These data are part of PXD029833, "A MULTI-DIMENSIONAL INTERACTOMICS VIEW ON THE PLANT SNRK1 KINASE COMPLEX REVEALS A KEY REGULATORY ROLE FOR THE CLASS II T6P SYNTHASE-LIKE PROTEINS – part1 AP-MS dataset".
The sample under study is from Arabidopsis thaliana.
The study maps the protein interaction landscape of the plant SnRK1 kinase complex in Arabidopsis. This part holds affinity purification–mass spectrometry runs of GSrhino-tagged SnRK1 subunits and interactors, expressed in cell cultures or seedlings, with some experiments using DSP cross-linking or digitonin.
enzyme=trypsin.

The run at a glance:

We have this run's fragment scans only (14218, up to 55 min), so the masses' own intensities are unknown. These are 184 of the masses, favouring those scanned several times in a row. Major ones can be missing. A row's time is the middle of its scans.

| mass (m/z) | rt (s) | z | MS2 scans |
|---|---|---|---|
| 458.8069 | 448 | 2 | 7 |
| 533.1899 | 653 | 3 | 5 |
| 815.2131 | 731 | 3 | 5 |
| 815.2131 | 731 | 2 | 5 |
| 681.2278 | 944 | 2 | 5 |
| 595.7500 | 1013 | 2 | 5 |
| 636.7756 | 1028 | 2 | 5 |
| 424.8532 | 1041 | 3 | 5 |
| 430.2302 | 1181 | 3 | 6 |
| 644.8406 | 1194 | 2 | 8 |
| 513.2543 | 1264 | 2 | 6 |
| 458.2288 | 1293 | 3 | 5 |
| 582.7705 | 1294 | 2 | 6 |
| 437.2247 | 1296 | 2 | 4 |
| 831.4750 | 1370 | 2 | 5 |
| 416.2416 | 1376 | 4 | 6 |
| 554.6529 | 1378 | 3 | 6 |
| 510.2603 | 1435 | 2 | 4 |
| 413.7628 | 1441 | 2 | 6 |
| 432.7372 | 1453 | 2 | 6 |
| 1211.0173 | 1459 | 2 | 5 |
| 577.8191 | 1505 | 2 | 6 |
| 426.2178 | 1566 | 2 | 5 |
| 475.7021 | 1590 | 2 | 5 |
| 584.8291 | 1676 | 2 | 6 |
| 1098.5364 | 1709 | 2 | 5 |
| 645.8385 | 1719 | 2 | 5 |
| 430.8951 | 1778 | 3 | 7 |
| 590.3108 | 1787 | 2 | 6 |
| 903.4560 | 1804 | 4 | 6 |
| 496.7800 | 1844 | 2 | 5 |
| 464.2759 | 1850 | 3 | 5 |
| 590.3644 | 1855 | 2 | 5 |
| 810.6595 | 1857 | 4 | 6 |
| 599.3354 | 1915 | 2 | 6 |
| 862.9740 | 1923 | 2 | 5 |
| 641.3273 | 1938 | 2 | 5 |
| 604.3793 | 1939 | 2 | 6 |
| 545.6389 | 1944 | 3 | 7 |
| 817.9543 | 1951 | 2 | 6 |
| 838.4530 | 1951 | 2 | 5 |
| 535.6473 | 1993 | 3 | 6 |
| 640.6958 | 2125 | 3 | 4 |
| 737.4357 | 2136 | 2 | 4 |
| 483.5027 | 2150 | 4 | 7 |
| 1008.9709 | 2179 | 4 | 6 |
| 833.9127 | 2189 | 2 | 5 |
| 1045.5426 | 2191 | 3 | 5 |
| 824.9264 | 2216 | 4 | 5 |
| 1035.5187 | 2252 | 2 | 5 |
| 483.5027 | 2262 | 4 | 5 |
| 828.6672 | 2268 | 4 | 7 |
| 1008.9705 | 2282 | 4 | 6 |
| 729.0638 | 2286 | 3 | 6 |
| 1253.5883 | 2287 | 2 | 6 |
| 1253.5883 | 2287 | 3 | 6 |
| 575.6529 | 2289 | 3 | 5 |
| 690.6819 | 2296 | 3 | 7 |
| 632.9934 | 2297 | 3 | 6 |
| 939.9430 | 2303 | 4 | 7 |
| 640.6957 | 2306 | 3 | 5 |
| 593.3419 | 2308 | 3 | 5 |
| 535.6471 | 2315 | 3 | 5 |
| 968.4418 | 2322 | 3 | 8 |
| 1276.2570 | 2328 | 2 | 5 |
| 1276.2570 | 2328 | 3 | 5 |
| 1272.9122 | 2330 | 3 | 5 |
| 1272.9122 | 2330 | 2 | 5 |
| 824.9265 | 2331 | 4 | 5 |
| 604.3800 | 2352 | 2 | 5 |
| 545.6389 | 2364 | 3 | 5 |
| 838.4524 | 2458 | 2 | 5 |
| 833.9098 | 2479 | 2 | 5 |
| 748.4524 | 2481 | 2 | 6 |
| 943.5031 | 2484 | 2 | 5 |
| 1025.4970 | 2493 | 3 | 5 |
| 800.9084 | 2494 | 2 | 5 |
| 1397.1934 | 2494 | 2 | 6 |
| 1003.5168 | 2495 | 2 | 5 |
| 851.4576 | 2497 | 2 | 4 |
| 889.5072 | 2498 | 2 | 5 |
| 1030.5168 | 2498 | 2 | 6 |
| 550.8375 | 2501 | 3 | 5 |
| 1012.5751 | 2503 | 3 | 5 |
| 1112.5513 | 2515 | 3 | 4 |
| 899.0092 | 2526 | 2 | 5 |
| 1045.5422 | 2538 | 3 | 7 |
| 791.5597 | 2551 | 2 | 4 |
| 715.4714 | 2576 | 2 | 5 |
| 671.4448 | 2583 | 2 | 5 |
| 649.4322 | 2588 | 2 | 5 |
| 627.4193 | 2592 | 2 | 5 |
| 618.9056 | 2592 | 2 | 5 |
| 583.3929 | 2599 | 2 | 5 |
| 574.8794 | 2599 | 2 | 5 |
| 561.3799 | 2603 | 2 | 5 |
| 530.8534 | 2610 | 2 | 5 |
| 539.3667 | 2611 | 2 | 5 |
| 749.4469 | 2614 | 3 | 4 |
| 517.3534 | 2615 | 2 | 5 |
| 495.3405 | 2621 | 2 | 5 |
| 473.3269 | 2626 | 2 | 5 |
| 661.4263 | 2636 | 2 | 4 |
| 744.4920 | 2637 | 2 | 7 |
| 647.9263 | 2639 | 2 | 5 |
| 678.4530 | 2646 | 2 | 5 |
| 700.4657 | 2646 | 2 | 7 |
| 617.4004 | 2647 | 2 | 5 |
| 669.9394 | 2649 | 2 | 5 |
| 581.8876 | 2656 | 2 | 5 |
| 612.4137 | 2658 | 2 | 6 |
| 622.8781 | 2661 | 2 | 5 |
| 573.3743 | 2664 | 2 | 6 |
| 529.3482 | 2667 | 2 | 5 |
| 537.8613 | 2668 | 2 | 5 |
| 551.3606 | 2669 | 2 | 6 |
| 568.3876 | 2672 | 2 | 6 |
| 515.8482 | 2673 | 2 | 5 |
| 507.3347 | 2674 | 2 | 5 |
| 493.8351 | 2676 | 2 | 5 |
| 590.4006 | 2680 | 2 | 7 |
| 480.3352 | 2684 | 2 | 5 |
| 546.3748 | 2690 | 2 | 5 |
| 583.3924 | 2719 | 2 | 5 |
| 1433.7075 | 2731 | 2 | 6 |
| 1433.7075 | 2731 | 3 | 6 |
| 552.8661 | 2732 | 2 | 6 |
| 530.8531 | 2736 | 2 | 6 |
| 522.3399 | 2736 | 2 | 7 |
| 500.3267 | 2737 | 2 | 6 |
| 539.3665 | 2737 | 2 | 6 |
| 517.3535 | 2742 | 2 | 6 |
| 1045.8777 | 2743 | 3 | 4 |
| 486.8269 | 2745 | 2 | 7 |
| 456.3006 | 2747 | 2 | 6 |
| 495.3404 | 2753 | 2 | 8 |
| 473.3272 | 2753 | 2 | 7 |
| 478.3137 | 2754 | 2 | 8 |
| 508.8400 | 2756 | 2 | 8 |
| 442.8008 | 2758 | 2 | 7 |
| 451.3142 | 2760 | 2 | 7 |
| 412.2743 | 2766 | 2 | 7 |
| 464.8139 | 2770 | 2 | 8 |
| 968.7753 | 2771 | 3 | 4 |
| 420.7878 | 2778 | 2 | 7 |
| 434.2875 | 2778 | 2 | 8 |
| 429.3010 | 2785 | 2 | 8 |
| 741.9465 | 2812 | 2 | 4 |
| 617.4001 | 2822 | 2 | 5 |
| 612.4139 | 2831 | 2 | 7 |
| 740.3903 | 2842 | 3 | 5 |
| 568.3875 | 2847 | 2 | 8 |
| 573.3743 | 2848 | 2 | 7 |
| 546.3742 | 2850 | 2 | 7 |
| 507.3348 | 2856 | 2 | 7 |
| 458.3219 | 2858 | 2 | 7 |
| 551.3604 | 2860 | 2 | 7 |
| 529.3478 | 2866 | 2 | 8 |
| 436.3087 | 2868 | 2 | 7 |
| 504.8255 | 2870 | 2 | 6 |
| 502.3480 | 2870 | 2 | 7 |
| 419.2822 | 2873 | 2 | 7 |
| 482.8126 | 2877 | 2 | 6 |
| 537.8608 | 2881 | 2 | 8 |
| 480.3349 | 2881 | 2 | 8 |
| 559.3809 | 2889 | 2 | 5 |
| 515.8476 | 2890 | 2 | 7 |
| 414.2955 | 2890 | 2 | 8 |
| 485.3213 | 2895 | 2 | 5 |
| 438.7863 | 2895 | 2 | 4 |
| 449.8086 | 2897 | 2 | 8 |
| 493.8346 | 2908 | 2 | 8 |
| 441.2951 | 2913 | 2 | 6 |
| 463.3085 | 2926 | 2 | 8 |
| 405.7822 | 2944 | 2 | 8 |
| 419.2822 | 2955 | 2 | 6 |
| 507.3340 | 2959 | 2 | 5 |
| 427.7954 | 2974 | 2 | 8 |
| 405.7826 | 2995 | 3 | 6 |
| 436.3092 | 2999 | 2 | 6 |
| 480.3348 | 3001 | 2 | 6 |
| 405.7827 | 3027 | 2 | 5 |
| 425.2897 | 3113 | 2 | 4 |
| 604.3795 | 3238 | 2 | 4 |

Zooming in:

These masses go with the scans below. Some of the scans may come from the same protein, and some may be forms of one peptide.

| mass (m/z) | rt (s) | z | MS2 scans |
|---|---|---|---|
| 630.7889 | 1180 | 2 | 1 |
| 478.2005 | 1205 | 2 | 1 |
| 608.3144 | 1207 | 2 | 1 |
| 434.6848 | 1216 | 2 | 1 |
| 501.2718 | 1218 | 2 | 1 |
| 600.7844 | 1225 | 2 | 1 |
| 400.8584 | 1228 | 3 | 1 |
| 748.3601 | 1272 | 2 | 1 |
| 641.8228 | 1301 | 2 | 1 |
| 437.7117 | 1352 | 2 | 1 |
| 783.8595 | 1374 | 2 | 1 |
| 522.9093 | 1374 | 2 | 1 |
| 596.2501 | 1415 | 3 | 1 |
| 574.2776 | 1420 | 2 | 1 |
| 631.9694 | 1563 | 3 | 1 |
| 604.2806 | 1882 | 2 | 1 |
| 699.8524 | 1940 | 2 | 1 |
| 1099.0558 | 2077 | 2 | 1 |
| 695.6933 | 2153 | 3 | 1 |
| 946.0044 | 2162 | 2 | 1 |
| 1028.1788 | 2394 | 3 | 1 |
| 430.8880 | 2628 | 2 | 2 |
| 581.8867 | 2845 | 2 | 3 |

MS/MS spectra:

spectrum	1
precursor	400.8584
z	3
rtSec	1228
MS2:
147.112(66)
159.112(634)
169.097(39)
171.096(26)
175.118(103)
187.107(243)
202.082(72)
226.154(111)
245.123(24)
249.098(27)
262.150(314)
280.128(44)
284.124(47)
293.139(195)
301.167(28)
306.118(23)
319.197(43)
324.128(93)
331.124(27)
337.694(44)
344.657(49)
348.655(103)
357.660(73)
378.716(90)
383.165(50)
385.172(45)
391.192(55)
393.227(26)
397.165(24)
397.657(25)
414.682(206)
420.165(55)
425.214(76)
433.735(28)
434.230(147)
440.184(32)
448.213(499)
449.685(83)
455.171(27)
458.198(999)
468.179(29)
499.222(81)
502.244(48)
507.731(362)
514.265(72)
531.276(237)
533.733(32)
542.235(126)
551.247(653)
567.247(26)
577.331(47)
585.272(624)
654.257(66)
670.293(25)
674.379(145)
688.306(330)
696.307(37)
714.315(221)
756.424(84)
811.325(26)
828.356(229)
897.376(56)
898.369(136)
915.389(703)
Potential peptides:
#1 VSVSNEHGESR	99%
Peak identities:
a2	159.112
b2-H2O	169.097
y1	175.118
b2	187.107
internal-SN	202.082
y2-NH3	245.123
y2	262.150
y5^2	293.139
internal-EHG-H2O	306.118
internal-EHG	324.128
internal-SNE	331.124
y6-H2O^2	348.655
y6^2	357.660
y3	391.192
y7^2	414.682
y4	448.213
y8-NH3^2	449.685
y8^2	458.198
internal-SNEH	468.179
y9-NH3^2	499.222
y9^2	507.731
y10^2	551.247
y5	585.272
y6-H2O	696.307
y6	714.315
y7-NH3	811.325
y7	828.356
y8-H2O	897.376
y8-NH3	898.369
y8	915.389

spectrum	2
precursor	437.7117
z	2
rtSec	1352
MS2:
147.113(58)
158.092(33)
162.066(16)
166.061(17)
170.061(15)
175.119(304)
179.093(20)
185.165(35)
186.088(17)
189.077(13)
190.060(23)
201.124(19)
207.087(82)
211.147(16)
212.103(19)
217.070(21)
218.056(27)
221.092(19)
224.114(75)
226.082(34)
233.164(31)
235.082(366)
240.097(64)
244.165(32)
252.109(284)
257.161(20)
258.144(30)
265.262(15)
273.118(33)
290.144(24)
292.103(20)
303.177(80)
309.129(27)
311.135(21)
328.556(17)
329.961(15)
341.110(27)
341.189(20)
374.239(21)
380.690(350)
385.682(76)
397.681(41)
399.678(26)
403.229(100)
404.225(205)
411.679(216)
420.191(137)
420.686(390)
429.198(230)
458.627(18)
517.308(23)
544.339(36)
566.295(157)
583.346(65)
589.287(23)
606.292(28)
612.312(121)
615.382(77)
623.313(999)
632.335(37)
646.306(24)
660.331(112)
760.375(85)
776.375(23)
Potential peptides:
#1 NHGYLDR	99%
Peak identities:
y1-NH3	158.092
y1	175.119
internal-GY	221.092
a2	224.114
b2-NH3	235.082
b2	252.109
y2-NH3	273.118
y2	290.144
b3-NH3	292.103
b3	309.129
y6^2	380.690
y3	403.229
p-NH3^2	429.198
y4	566.295
y5-NH3	606.292
y5	623.313
y6	760.375

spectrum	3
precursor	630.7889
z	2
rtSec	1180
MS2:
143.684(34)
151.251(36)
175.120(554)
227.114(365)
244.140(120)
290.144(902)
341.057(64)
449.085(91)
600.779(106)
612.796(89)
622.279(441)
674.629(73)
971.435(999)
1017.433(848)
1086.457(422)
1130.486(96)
Potential peptides:
#1 SRPYSQHDDR	80%
Peak identities:
y1	175.120
b2-NH3	227.114
b2	244.140
y2	290.144
p-NH3^2	622.279
b8	971.435
y8	1017.433
b9	1086.457

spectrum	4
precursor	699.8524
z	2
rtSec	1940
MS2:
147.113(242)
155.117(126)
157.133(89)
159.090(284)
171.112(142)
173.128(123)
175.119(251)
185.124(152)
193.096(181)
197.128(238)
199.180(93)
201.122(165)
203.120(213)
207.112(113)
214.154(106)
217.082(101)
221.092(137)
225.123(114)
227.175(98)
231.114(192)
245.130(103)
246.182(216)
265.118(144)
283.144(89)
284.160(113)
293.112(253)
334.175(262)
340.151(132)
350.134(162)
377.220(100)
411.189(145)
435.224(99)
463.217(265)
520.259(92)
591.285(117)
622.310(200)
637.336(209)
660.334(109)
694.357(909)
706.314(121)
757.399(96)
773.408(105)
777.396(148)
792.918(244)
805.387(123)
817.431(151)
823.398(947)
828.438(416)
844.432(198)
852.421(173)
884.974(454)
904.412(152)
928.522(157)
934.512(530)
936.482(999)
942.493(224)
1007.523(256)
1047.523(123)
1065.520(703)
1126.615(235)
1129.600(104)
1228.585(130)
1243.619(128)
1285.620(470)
Potential peptides:
#1 LGYELEGPYMVK	99%
Peak identities:
y1	147.113
b2	171.112
internal-GY-CO	193.096
internal-MV-CO	203.120
internal-GY	221.092
internal-MV	231.114
y2	246.182
internal-YE-CO	265.118
internal-YE	293.112
b3	334.175
internal-GYE	350.134
y3	377.220
a4	435.224
b4	463.217
y5	637.336
y6	694.357
y7-H2O	805.387
y7	823.398
y8	936.482
y9-H2O	1047.523
y9	1065.520
y10	1228.585
y11	1285.620

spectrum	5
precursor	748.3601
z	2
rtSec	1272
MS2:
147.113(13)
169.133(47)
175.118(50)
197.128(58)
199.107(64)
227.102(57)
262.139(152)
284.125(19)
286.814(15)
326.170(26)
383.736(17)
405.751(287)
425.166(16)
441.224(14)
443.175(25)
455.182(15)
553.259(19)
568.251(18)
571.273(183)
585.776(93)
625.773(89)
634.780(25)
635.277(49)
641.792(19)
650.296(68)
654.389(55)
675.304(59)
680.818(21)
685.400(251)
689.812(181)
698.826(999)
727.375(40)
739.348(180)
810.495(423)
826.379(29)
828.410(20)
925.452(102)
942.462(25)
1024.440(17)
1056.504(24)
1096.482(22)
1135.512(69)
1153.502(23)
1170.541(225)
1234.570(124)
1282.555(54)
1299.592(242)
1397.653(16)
Potential peptides:
#1 VPEGGNNTRPPDDK	99%
Peak identities:
y1	147.113
a2	169.133
b2	197.128
internal-PE-CO	199.107
internal-PE	227.102
y2	262.139
internal-PEG	284.125
b3	326.170
internal-PPDD	425.166
y5-H2O	553.259
y5	571.273
y11^2	585.776
y12-NH3^2	641.792
y12^2	650.296
b13^2	675.304
y13-H2O^2	689.812
y13^2	698.826
y6	727.375
p-H2O^2	739.348
y7	828.410
b9	925.452
y8	942.462
y9	1056.504
y11	1170.541
b12	1234.570
y12-NH3	1282.555
y12	1299.592

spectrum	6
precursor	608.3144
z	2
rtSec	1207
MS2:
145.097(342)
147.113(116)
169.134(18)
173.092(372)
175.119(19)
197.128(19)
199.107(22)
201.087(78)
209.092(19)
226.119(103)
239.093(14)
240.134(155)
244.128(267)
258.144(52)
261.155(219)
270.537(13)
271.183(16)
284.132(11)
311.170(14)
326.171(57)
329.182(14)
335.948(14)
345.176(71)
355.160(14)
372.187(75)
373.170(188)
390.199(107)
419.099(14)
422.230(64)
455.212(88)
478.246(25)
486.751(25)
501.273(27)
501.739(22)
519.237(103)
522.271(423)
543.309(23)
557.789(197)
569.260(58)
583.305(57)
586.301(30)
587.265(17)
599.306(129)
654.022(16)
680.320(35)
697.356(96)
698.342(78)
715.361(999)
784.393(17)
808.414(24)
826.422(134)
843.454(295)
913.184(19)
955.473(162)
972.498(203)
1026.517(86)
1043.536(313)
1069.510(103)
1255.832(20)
Potential peptides:
#1 TAAEKPVEENK	99%
Peak identities:
a2	145.097
y1	147.113
internal-PV-CO	169.134
b2	173.092
internal-PV	197.128
internal-AE	201.087
b3-H2O	226.119
internal-EK-H2O	240.134
b3	244.128
internal-EK	258.144
y2	261.155
internal-AEK-H2O	311.170
internal-PVE	326.171
internal-AEK	329.182
a4	345.176
b4-H2O	355.160
y3-H2O	372.187
b4	373.170
y3	390.199
y7^2	422.230
internal-PVEE	455.212
b9^2	478.246
y8^2	486.751
b5	501.273
y4	519.237
y9^2	522.271
y10^2	557.789
internal-PVEEN	569.260
p-H2O^2	599.306
y6-H2O	697.356
y6-NH3	698.342
y6	715.361
b8-H2O	808.414
b8	826.422
y7	843.454
b9	955.473
y8	972.498
y9-NH3	1026.517
y9	1043.536
b10	1069.510

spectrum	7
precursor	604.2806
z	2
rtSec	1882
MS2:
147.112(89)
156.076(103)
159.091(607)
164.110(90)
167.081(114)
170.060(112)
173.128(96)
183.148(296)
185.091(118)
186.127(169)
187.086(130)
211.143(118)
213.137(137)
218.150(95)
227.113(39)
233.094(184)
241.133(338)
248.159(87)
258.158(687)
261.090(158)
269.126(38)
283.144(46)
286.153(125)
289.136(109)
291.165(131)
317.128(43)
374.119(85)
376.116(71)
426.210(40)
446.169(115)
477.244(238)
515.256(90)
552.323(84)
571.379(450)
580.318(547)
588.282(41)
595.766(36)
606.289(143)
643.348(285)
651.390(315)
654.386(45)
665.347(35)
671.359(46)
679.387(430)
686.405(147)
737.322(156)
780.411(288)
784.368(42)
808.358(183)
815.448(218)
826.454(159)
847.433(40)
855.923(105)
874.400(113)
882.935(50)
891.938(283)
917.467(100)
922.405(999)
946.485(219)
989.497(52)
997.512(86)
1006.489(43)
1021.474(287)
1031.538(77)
Potential peptides:
#1 WVNAMEWSGK	99%
Peak identities:
y1	147.112
imm(W)	159.091
a2	258.158
b2	286.153
y3	291.165
internal-NAM	317.128
internal-NAME	446.169
y4	477.244
p-NH3^2	595.766
y5	606.289
y6	737.322
y7	808.358
y8	922.405
y9	1021.474

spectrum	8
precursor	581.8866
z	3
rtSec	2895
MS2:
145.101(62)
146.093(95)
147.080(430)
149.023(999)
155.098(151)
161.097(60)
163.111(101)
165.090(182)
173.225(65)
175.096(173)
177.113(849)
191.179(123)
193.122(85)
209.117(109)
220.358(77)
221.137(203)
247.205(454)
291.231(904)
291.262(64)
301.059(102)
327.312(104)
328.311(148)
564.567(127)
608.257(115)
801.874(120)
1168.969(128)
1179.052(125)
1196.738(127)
Potential peptides: no confident match

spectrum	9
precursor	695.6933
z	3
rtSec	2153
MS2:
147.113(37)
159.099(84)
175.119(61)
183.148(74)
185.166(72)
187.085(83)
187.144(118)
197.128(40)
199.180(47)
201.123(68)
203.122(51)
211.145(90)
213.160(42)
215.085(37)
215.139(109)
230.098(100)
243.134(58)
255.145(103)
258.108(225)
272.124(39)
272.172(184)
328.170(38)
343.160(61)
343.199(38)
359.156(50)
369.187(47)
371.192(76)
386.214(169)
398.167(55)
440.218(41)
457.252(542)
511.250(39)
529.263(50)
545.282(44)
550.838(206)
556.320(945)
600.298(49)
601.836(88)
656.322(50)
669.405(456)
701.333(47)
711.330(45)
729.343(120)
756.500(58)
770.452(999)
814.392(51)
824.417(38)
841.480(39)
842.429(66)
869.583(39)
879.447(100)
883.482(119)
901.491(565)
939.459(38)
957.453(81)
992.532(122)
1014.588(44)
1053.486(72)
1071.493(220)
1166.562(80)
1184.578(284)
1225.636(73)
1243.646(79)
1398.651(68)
Potential peptides:
#1 AGELSAAEIDNLMTIVANPR	99%
Peak identities:
y1	175.119
internal-IV-CO	185.166
internal-TI-CO	187.144
internal-TI-H2O	197.128
internal-LS	201.123
internal-IV	213.160
internal-TI	215.139
internal-EL	243.134
y2-NH3	255.145
b3	258.108
internal-AAE	272.124
y2	272.172
internal-IDN	343.160
a4	343.199
internal-SAAE	359.156
y3-NH3	369.187
b4	371.192
y3	386.214
b5-H2O	440.218
y4	457.252
b6-H2O	511.250
b6	529.263
y5	556.320
b7	600.298
y6	669.405
b8-H2O	711.330
b8	729.343
y7	770.452
b9-H2O	824.417
b9	842.429
y8-H2O	883.482
y8	901.491
b10	957.453
y9	1014.588
b11-H2O	1053.486
b11	1071.493
b12-H2O	1166.562
b12	1184.578
y11-H2O	1225.636
y11	1243.646
b14-H2O	1398.651

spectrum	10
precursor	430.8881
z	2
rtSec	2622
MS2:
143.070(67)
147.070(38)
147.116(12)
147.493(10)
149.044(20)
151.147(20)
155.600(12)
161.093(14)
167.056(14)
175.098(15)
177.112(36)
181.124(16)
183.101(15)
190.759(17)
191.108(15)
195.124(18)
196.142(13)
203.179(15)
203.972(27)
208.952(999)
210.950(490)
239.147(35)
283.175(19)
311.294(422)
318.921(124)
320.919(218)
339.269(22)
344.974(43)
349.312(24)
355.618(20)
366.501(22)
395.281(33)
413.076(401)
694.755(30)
Potential peptides: no peptide assigned

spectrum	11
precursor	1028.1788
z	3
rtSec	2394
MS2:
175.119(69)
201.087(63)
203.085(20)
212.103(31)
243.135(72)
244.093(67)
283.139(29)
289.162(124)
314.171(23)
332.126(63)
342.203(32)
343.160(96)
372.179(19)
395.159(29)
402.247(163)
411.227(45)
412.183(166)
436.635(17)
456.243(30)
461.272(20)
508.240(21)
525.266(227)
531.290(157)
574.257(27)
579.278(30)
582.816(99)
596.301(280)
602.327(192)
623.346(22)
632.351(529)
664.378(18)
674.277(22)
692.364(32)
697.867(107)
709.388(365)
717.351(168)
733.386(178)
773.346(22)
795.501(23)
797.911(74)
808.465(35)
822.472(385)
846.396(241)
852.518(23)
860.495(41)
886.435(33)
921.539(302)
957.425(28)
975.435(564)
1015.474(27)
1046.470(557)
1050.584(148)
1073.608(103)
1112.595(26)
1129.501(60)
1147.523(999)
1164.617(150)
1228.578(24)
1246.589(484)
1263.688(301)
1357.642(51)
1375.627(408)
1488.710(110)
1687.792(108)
Potential peptides:
#1 NPAEIALLVENVMAELEVTAEEDAELNR	99%
Peak identities:
y1	175.119
internal-AE	201.087
internal-MA	203.085
b2	212.103
internal-EI	243.135
internal-EN	244.093
b3	283.139
y2	289.162
internal-AEI	314.171
internal-MAE	332.126
internal-LVE	342.203
internal-VEN	343.160
internal-ELE	372.179
b4-NH3	395.159
y3	402.247
internal-PAEI	411.227
b4	412.183
internal-LVEN	456.243
b5-NH3	508.240
b5	525.266
y4	531.290
y10^2	574.257
b6-NH3	579.278
b6	596.301
y5	602.327
b7-NH3	692.364
b7	709.388
y6	717.351
b8	822.472
y7	846.396
b9	921.539
y8-H2O	957.425
y8	975.435
y9	1046.470
b10	1050.584
y10-H2O	1129.501
y10	1147.523
b11	1164.617
y11-H2O	1228.578
y11	1246.589
b12	1263.688
y12	1375.627
y13	1488.710

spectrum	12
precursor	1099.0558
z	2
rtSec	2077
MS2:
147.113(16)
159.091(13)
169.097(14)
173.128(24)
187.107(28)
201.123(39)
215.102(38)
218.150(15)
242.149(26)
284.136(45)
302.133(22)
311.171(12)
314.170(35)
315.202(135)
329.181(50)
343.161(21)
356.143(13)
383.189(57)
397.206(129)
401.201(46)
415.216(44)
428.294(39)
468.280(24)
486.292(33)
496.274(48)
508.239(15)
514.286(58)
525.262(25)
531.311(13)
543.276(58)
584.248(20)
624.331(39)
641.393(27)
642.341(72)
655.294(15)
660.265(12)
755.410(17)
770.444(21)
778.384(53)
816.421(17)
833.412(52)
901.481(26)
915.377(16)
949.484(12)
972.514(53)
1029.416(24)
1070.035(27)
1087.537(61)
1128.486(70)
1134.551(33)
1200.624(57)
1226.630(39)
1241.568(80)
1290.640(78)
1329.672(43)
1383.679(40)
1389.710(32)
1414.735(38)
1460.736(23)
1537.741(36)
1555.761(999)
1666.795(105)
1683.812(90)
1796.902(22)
Potential peptides:
#1 VDVSLQPEELDAMENVLPAK	99%
Peak identities:
y1	147.113
internal-PA	169.097
a2	187.107
y2-NH3	201.123
b2	215.102
y2	218.150
internal-LQ	242.149
internal-DVS	302.133
internal-SLQ-H2O	311.171
b3	314.170
y3	315.202
internal-SLQ	329.181
internal-ENV	343.161
internal-PEE	356.143
b4-H2O	383.189
b4	401.201
internal-DVSL	415.216
a5	486.292
b5-H2O	496.274
b5	514.286
b6-H2O	624.331
y6	641.393
b6	642.341
internal-PEELDA	655.294
y7	770.444
y14^2	778.384
y15-H2O^2	833.412
y8	901.481
y9	972.514
y10	1087.537
y11	1200.624
y12	1329.672
y14-H2O	1537.741
y14	1555.761
y15-NH3	1666.795
y15	1683.812
y16	1796.902

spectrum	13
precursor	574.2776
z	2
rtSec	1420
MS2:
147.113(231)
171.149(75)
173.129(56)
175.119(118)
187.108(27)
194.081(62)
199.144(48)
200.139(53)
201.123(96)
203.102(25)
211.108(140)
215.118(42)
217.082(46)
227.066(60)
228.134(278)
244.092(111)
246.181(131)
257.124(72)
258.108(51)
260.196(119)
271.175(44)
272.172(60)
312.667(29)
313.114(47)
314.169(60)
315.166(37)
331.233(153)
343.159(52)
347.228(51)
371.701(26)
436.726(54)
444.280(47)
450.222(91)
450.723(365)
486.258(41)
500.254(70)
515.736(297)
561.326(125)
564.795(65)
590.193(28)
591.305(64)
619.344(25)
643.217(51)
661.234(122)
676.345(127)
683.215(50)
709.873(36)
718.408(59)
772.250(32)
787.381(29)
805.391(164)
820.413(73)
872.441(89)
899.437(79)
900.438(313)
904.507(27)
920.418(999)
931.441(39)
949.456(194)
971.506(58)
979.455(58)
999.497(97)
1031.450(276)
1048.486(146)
Potential peptides:
#1 VQDEDTEALK	99%
Peak identities:
y1	147.113
a2	200.139
b2-NH3	211.108
internal-DT	217.082
b2	228.134
internal-QD	244.092
y2	260.196
internal-EAL	314.169
a3	315.166
y3	331.233
b3	343.159
y9-H2O^2	515.736
y5	561.326
y6	676.345
y7-H2O	787.381
y7	805.391
y8	920.418
y9-NH3	1031.450
y9	1048.486

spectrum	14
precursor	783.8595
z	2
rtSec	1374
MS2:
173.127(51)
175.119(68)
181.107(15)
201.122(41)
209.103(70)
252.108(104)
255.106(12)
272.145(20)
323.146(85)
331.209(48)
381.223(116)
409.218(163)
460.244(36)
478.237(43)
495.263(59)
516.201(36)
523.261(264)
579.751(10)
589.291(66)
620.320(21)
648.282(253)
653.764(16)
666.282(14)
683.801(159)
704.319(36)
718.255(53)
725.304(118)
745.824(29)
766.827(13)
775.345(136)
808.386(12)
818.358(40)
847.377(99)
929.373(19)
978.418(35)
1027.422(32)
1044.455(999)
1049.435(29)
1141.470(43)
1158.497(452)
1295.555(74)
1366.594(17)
Potential peptides:
#1 SIAHNPENDEEGVR	99%
Peak identities:
a2	173.127
y1	175.119
internal-AH-CO	181.107
b2	201.122
internal-AH	209.103
internal-HN	252.108
internal-AHN	323.146
y3	331.209
a4	381.223
b4	409.218
a5	495.263
b5	523.261
y10^2	579.751
y5	589.291
y11^2	648.282
y12^2	683.801
y6	704.319
p-NH3^2	775.345
y7	818.358
b9	978.418
y9-NH3	1027.422
y9	1044.455
y10-NH3	1141.470
y10	1158.497
y11	1295.555
y12	1366.594

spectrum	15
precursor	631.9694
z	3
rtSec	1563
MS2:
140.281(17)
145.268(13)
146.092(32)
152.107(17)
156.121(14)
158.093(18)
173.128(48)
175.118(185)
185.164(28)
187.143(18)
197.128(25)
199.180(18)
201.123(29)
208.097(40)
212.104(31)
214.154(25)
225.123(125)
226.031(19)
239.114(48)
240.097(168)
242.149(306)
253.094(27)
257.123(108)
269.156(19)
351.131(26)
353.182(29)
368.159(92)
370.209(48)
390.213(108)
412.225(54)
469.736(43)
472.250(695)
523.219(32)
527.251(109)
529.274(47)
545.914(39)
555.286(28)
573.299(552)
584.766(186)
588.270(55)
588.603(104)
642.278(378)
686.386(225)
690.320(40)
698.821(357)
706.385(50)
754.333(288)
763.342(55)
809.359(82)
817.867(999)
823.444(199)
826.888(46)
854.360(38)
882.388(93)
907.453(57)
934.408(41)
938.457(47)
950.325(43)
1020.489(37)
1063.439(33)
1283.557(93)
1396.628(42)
Potential peptides:
#1 LQQQLDDDDHLTPAER	99%
Peak identities:
y1-NH3	158.093
y1	175.118
a2	214.154
b2-NH3	225.123
b2	242.149
internal-DH	253.094
internal-QQ	257.123
b3-NH3	353.182
b3	370.209
y7^2	412.225
y8^2	469.736
y4	472.250
y9^2	527.251
y5-H2O	555.286
y5	573.299
y10^2	584.766
y11^2	642.278
y6	686.386
y12^2	698.821
y13-NH3^2	754.333
y14-H2O^2	817.867
y7	823.444
y14^2	826.888
y15-NH3^2	882.388
y8	938.457
y11	1283.557
y12	1396.628

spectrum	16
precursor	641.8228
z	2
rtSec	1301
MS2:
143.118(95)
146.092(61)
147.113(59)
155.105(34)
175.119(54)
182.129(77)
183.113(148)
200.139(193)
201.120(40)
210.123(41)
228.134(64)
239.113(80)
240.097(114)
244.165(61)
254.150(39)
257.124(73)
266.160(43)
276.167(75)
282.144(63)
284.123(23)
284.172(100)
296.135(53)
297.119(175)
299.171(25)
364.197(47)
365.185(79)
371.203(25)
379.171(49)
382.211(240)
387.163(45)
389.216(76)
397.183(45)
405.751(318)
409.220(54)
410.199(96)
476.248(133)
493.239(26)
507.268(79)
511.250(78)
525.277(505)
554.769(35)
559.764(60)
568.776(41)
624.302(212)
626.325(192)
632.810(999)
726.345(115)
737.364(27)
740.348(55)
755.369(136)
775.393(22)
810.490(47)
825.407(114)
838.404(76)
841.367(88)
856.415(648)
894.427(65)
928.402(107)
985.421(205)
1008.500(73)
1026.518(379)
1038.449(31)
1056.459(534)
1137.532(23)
Potential peptides:
#1 QQGITETPGSHK	99%
Peak identities:
y1	147.113
b2-H2O	239.113
b2-NH3	240.097
b2	257.124
y2-H2O	266.160
y2	284.172
b3-H2O	296.135
b3-NH3	297.119
y3	371.203
internal-PGSH	379.171
b4-H2O	409.220
b4-NH3	410.199
y9-H2O^2	476.248
y5-H2O	507.268
b5-NH3	511.250
y5	525.277
b11-H2O^2	559.764
y6	626.325
y7-H2O	737.364
y7	755.369
y8	856.415
b9-H2O	894.427
y10	1026.518
Looks chimeric with: QVAGSDSYSGGQK, 2+, precursor 642.30. Ions: b2 228.134, b3 299.171, y4 389.216, y7 726.345, y8 841.367, y9 928.402, y10 985.421, y11 1056.459

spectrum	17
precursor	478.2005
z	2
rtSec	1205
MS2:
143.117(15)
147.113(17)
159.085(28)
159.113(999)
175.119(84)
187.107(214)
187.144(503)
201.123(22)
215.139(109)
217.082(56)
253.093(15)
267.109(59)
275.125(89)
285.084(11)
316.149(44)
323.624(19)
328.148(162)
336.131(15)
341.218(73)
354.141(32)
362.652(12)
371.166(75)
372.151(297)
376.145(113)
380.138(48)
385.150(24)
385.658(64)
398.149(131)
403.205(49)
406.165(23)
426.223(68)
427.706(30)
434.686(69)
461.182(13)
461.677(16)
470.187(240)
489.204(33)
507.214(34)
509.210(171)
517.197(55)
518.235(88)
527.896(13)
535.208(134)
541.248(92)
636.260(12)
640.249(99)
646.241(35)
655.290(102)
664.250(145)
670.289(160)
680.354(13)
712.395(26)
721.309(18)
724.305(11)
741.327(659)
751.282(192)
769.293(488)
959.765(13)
Potential peptides:
#1 SVEMHHES	99%
Peak identities:
a2	159.113
b2	187.107
y2-H2O	217.082
internal-HE	267.109
internal-HH	275.125
b3	316.149
y3-H2O	354.141
y3	372.151
y6-H2O^2	376.145
internal-EMH-H2O	380.138
y6^2	385.150
internal-EMH	398.149
internal-MHH	406.165
y7^2	434.686
y4	509.210
internal-EMHH	535.208
y5	640.249
b6	721.309
y6-H2O	751.282
y6	769.293

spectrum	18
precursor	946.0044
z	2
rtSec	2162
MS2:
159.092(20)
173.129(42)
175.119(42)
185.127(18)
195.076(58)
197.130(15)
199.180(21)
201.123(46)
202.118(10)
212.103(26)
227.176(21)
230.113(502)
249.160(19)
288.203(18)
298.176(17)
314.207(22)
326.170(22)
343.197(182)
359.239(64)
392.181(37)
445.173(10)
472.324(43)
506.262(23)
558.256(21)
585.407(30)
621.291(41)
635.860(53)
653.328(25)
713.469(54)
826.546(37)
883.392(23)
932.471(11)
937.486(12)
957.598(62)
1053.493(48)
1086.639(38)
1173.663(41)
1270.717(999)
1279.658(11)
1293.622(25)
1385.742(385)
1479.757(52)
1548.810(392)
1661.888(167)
Potential peptides:
#1 TQIYDPSEMIQIIAIR	99%
Peak identities:
y1	175.119
internal-IA	185.127
internal-II-CO	199.180
a2	202.118
b2-H2O	212.103
internal-II	227.176
b2	230.113
y2	288.203
b3-NH3	326.170
b3	343.197
y3	359.239
internal-IYD	392.181
internal-PSEM	445.173
y4	472.324
b4	506.262
internal-PSEMI	558.256
y5	585.407
b5	621.291
y11^2	635.860
y6	713.469
y7	826.546
p-NH3^2	937.486
y8	957.598
y9	1086.639
y10	1173.663
y11	1270.717
y12	1385.742
y13	1548.810
y14	1661.888

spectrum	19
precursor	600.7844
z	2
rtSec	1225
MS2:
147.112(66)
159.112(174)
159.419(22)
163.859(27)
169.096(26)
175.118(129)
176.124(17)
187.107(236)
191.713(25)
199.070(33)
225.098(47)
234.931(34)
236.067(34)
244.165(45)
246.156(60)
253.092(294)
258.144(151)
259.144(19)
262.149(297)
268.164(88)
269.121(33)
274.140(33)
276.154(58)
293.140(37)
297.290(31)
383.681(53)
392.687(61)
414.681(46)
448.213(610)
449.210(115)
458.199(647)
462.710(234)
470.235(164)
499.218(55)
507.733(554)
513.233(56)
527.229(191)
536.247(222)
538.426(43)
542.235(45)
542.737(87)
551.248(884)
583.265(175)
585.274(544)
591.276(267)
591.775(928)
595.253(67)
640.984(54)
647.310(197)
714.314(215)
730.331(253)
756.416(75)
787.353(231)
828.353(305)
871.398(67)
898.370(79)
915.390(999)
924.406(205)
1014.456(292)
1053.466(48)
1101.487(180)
Same neutral mass as scan 1, at another charge and at about the same time. The peaks in common include scan 1's y5^2, y6, y7, y7^2, y8, y8^2, y9^2 and y10^2.
Potential peptides:
#1 VSVSNEHGESR	99%
Peak identities:
a2	159.112
b2-H2O	169.096
y1	175.118
y1 M+1	176.124
b2	187.107
y2	262.149
b3-H2O	268.164
internal-SVS	274.140
y5^2	293.140
y7^2	414.681
y4	448.213
y8^2	458.199
y9-NH3^2	499.218
y9^2	507.733
y10-NH3^2	542.737
y10^2	551.248
y5	585.274
p-H2O^2	591.775
y6	714.314
y7	828.353
y8-NH3	898.370
y8	915.390
y9	1014.456
y10	1101.487

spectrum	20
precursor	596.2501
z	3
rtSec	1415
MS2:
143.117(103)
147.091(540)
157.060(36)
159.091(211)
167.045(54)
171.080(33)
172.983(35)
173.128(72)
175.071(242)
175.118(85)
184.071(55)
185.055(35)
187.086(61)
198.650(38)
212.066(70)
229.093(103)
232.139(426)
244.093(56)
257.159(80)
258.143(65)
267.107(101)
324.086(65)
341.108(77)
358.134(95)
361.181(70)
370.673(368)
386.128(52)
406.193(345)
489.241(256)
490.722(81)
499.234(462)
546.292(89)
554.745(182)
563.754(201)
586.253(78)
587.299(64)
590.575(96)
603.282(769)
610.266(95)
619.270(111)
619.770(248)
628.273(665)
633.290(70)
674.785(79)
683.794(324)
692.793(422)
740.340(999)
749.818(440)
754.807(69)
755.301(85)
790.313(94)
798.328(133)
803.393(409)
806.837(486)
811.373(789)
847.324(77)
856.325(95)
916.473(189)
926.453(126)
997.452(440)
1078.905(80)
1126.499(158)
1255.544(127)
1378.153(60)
Potential peptides:
#1 SSNNEEEWAHNQEGR	99%
Peak identities:
b2-H2O	157.060
imm(W)	159.091
b2	175.071
y1	175.118
internal-NN	229.093
y2	232.139
internal-NE	244.093
internal-NNE	358.134
y3	361.181
y6^2	370.673
b4-NH3	386.128
y7^2	406.193
y4	489.241
y8-NH3^2	490.722
y8^2	499.234
y9-H2O^2	554.745
y9^2	563.754
y5-NH3	586.253
p-NH3^3	590.575
y5	603.282
y10-H2O^2	619.270
y10^2	628.273
y11-H2O^2	683.794
y11^2	692.793
y6	740.340
y12^2	749.818
y13-NH3^2	798.328
y13^2	806.837
y7	811.373
y8	997.452
y9	1126.499
y10	1255.544

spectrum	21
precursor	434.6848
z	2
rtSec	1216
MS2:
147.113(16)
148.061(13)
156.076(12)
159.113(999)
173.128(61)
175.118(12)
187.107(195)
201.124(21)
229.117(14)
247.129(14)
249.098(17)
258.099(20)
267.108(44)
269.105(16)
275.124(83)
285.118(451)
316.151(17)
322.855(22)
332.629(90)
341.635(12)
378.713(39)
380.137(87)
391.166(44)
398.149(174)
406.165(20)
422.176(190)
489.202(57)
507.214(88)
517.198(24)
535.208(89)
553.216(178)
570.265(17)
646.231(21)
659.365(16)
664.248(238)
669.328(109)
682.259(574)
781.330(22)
Relative to scan 17, this peptide measures about 87.03 Da lighter. Shared peaks include that scan's b2 and b3. Shifted by that mass, divided by the ion's charge: that scan's y3 to 285.118 (y2 here), y4 to 422.176 (y3 here), y5 to 553.216 (y4 here), y6 to 682.259 (y5 here), y6^2 to 341.635 (y5^2 here).
Potential peptides:
#1 SVEMHHE	99%
Peak identities:
y1	148.061
a2	159.113
b2	187.107
internal-VE-CO	201.124
internal-VE	229.117
internal-HH-CO	247.129
y2-H2O	267.108
internal-MH	269.105
internal-HH	275.124
y2	285.118
b3	316.151
y5-H2O^2	332.629
y5^2	341.635
internal-EMH-H2O	380.137
y6^2	391.166
internal-EMH	398.149
internal-MHH	406.165
y3	422.176
y4-H2O	535.208
y4	553.216
y5-H2O	664.248
y5	682.259
y6	781.330

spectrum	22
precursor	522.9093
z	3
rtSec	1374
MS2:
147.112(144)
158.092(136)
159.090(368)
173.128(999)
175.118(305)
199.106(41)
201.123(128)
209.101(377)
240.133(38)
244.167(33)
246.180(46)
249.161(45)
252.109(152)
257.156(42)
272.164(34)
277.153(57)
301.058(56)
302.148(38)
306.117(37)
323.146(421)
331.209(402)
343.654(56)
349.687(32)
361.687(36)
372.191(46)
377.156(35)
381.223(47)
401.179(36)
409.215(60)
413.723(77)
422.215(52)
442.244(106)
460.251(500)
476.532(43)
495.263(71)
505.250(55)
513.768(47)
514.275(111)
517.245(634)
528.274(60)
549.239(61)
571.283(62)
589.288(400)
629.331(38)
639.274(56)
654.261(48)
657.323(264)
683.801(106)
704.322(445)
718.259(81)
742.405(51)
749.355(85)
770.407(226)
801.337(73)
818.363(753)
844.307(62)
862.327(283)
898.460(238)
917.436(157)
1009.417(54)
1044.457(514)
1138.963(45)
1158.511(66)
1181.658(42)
Same neutral mass as scan 14, in a different charge state and at about the same time. Shared peaks include that scan's y1, y3, y5, y6, y7, y9, y10 and y12^2.
Potential peptides:
#1 SIAHNPENDEEGVR	99%
Peak identities:
y1-NH3	158.092
a2	173.128
y1	175.118
b2	201.123
internal-AH	209.101
a3	244.167
internal-HN	252.109
y2-NH3	257.156
b3	272.164
b6-NH3^2	302.148
internal-AHN	323.146
y3	331.209
y6-H2O^2	343.654
a4	381.223
b4	409.215
y4-H2O	442.244
y4	460.251
b5-H2O	505.250
y5-H2O	571.283
y5	589.288
y11-H2O^2	639.274
y12^2	683.801
y6	704.322
b7	749.355
y7-NH3	801.337
y7	818.363
y9	1044.457
y10	1158.511

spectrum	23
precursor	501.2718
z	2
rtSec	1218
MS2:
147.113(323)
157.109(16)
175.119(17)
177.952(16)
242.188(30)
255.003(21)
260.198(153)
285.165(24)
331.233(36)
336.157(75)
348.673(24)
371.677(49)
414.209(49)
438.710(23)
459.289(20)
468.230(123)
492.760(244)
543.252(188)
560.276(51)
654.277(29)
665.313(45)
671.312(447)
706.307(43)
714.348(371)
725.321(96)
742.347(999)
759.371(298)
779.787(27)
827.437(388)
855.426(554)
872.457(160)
Potential peptides:
#1 RQEEQALK	99%
Peak identities:
y1	147.113
y2-H2O	242.188
y2	260.198
b2	285.165
y3	331.233
b5^2	336.157
b6^2	371.677
b3	414.209
y4	459.289
p-NH3^2	492.760
b4	543.252
b5-NH3	654.277
b5	671.312
a6	714.348
b6-NH3	725.321
b6	742.347
y7-H2O	827.437
b7	855.426

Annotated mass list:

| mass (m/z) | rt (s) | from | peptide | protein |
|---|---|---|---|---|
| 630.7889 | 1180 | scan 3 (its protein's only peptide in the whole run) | SRPYSQHDDR (uncertain) | Cyclin-like protein (A0A5S9XDR7), if the peptide is right (rests on one peptide) |
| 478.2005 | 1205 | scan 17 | SVEMHHES | A1 |
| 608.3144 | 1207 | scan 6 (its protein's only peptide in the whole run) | TAAEKPVEENK | Histone H2B (A0A178WBK5) (rests on one peptide) |
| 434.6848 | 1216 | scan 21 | SVEMHHE | A1 |
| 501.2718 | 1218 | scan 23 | RQEEQALK | Uncharacterized protein (A0A178WL35) |
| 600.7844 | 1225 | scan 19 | VSVSNEHGESR | hypothetical protein (A0A7G2EYF9) |
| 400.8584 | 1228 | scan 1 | VSVSNEHGESR | hypothetical protein (A0A7G2EYF9) |
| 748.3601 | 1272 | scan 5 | VPEGGNNTRPPDDK | hypothetical protein (A0A7G2EYF9) |
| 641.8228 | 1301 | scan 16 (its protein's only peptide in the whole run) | QQGITETPGSHK | WDL2 (rests on one peptide) |
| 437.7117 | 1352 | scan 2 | NHGYLDR | MAS2 |
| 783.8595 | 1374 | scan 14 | SIAHNPENDEEGVR | IWS1 |
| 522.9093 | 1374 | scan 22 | SIAHNPENDEEGVR | IWS1 |
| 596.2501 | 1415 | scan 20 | SSNNEEEWAHNQEGR | hypothetical protein (A0A7G2EYF9) |
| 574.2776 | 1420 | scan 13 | VQDEDTEALK | DUF7798 domain-containing protein (A0A178VMJ6) |
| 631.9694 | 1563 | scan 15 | LQQQLDDDDHLTPAER | Uncharacterized protein (A0A178WL35) |
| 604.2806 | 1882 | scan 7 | WVNAMEWSGK | SCPL49 |
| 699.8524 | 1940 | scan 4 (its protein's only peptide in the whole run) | LGYELEGPYMVK | HAG3 (rests on one peptide) |
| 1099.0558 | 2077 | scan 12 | VDVSLQPEELDAMENVLPAK | Proline-rich spliceosome-associated (PSP) family protein (A0A1P8B4Y6) |
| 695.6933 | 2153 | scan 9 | AGELSAAEIDNLMTIVANPR | RPS18A |
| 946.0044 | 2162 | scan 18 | TQIYDPSEMIQIIAIR | RIN1 |
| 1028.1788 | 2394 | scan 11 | NPAEIALLVENVMAELEVTAEEDAELNR | IWS1 |
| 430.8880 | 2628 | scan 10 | not assigned | - |
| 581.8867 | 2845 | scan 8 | probably a PEG-type polymer or detergent, in a series with steps of C2H4O | - |

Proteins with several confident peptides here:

- Scans 1, 5, 19 and 20: 3 peptides of hypothetical protein (AT9943_LOCUS15160, A0A7G2EYF9). These scans cover residues 88-98, 295-309 and 910-923 of its 931 residues.
- Scans 11, 14 and 22: 2 peptides of Protein IWS1 homolog 1 (IWS1, F4ICK8). These scans cover residues 153-166 and 225-252 of its 502 residues.
- Scans 15 and 23: 2 peptides of Uncharacterized protein (AXX17_At1g17580, A0A178WL35). These scans cover residues 87-94 and 134-149 of its 197 residues.
- Scans 17 and 21: 2 peptides of Elongation factor 1-alpha 1 (A1, P0DH99). These scans cover residues 279-286 of its 449 residues.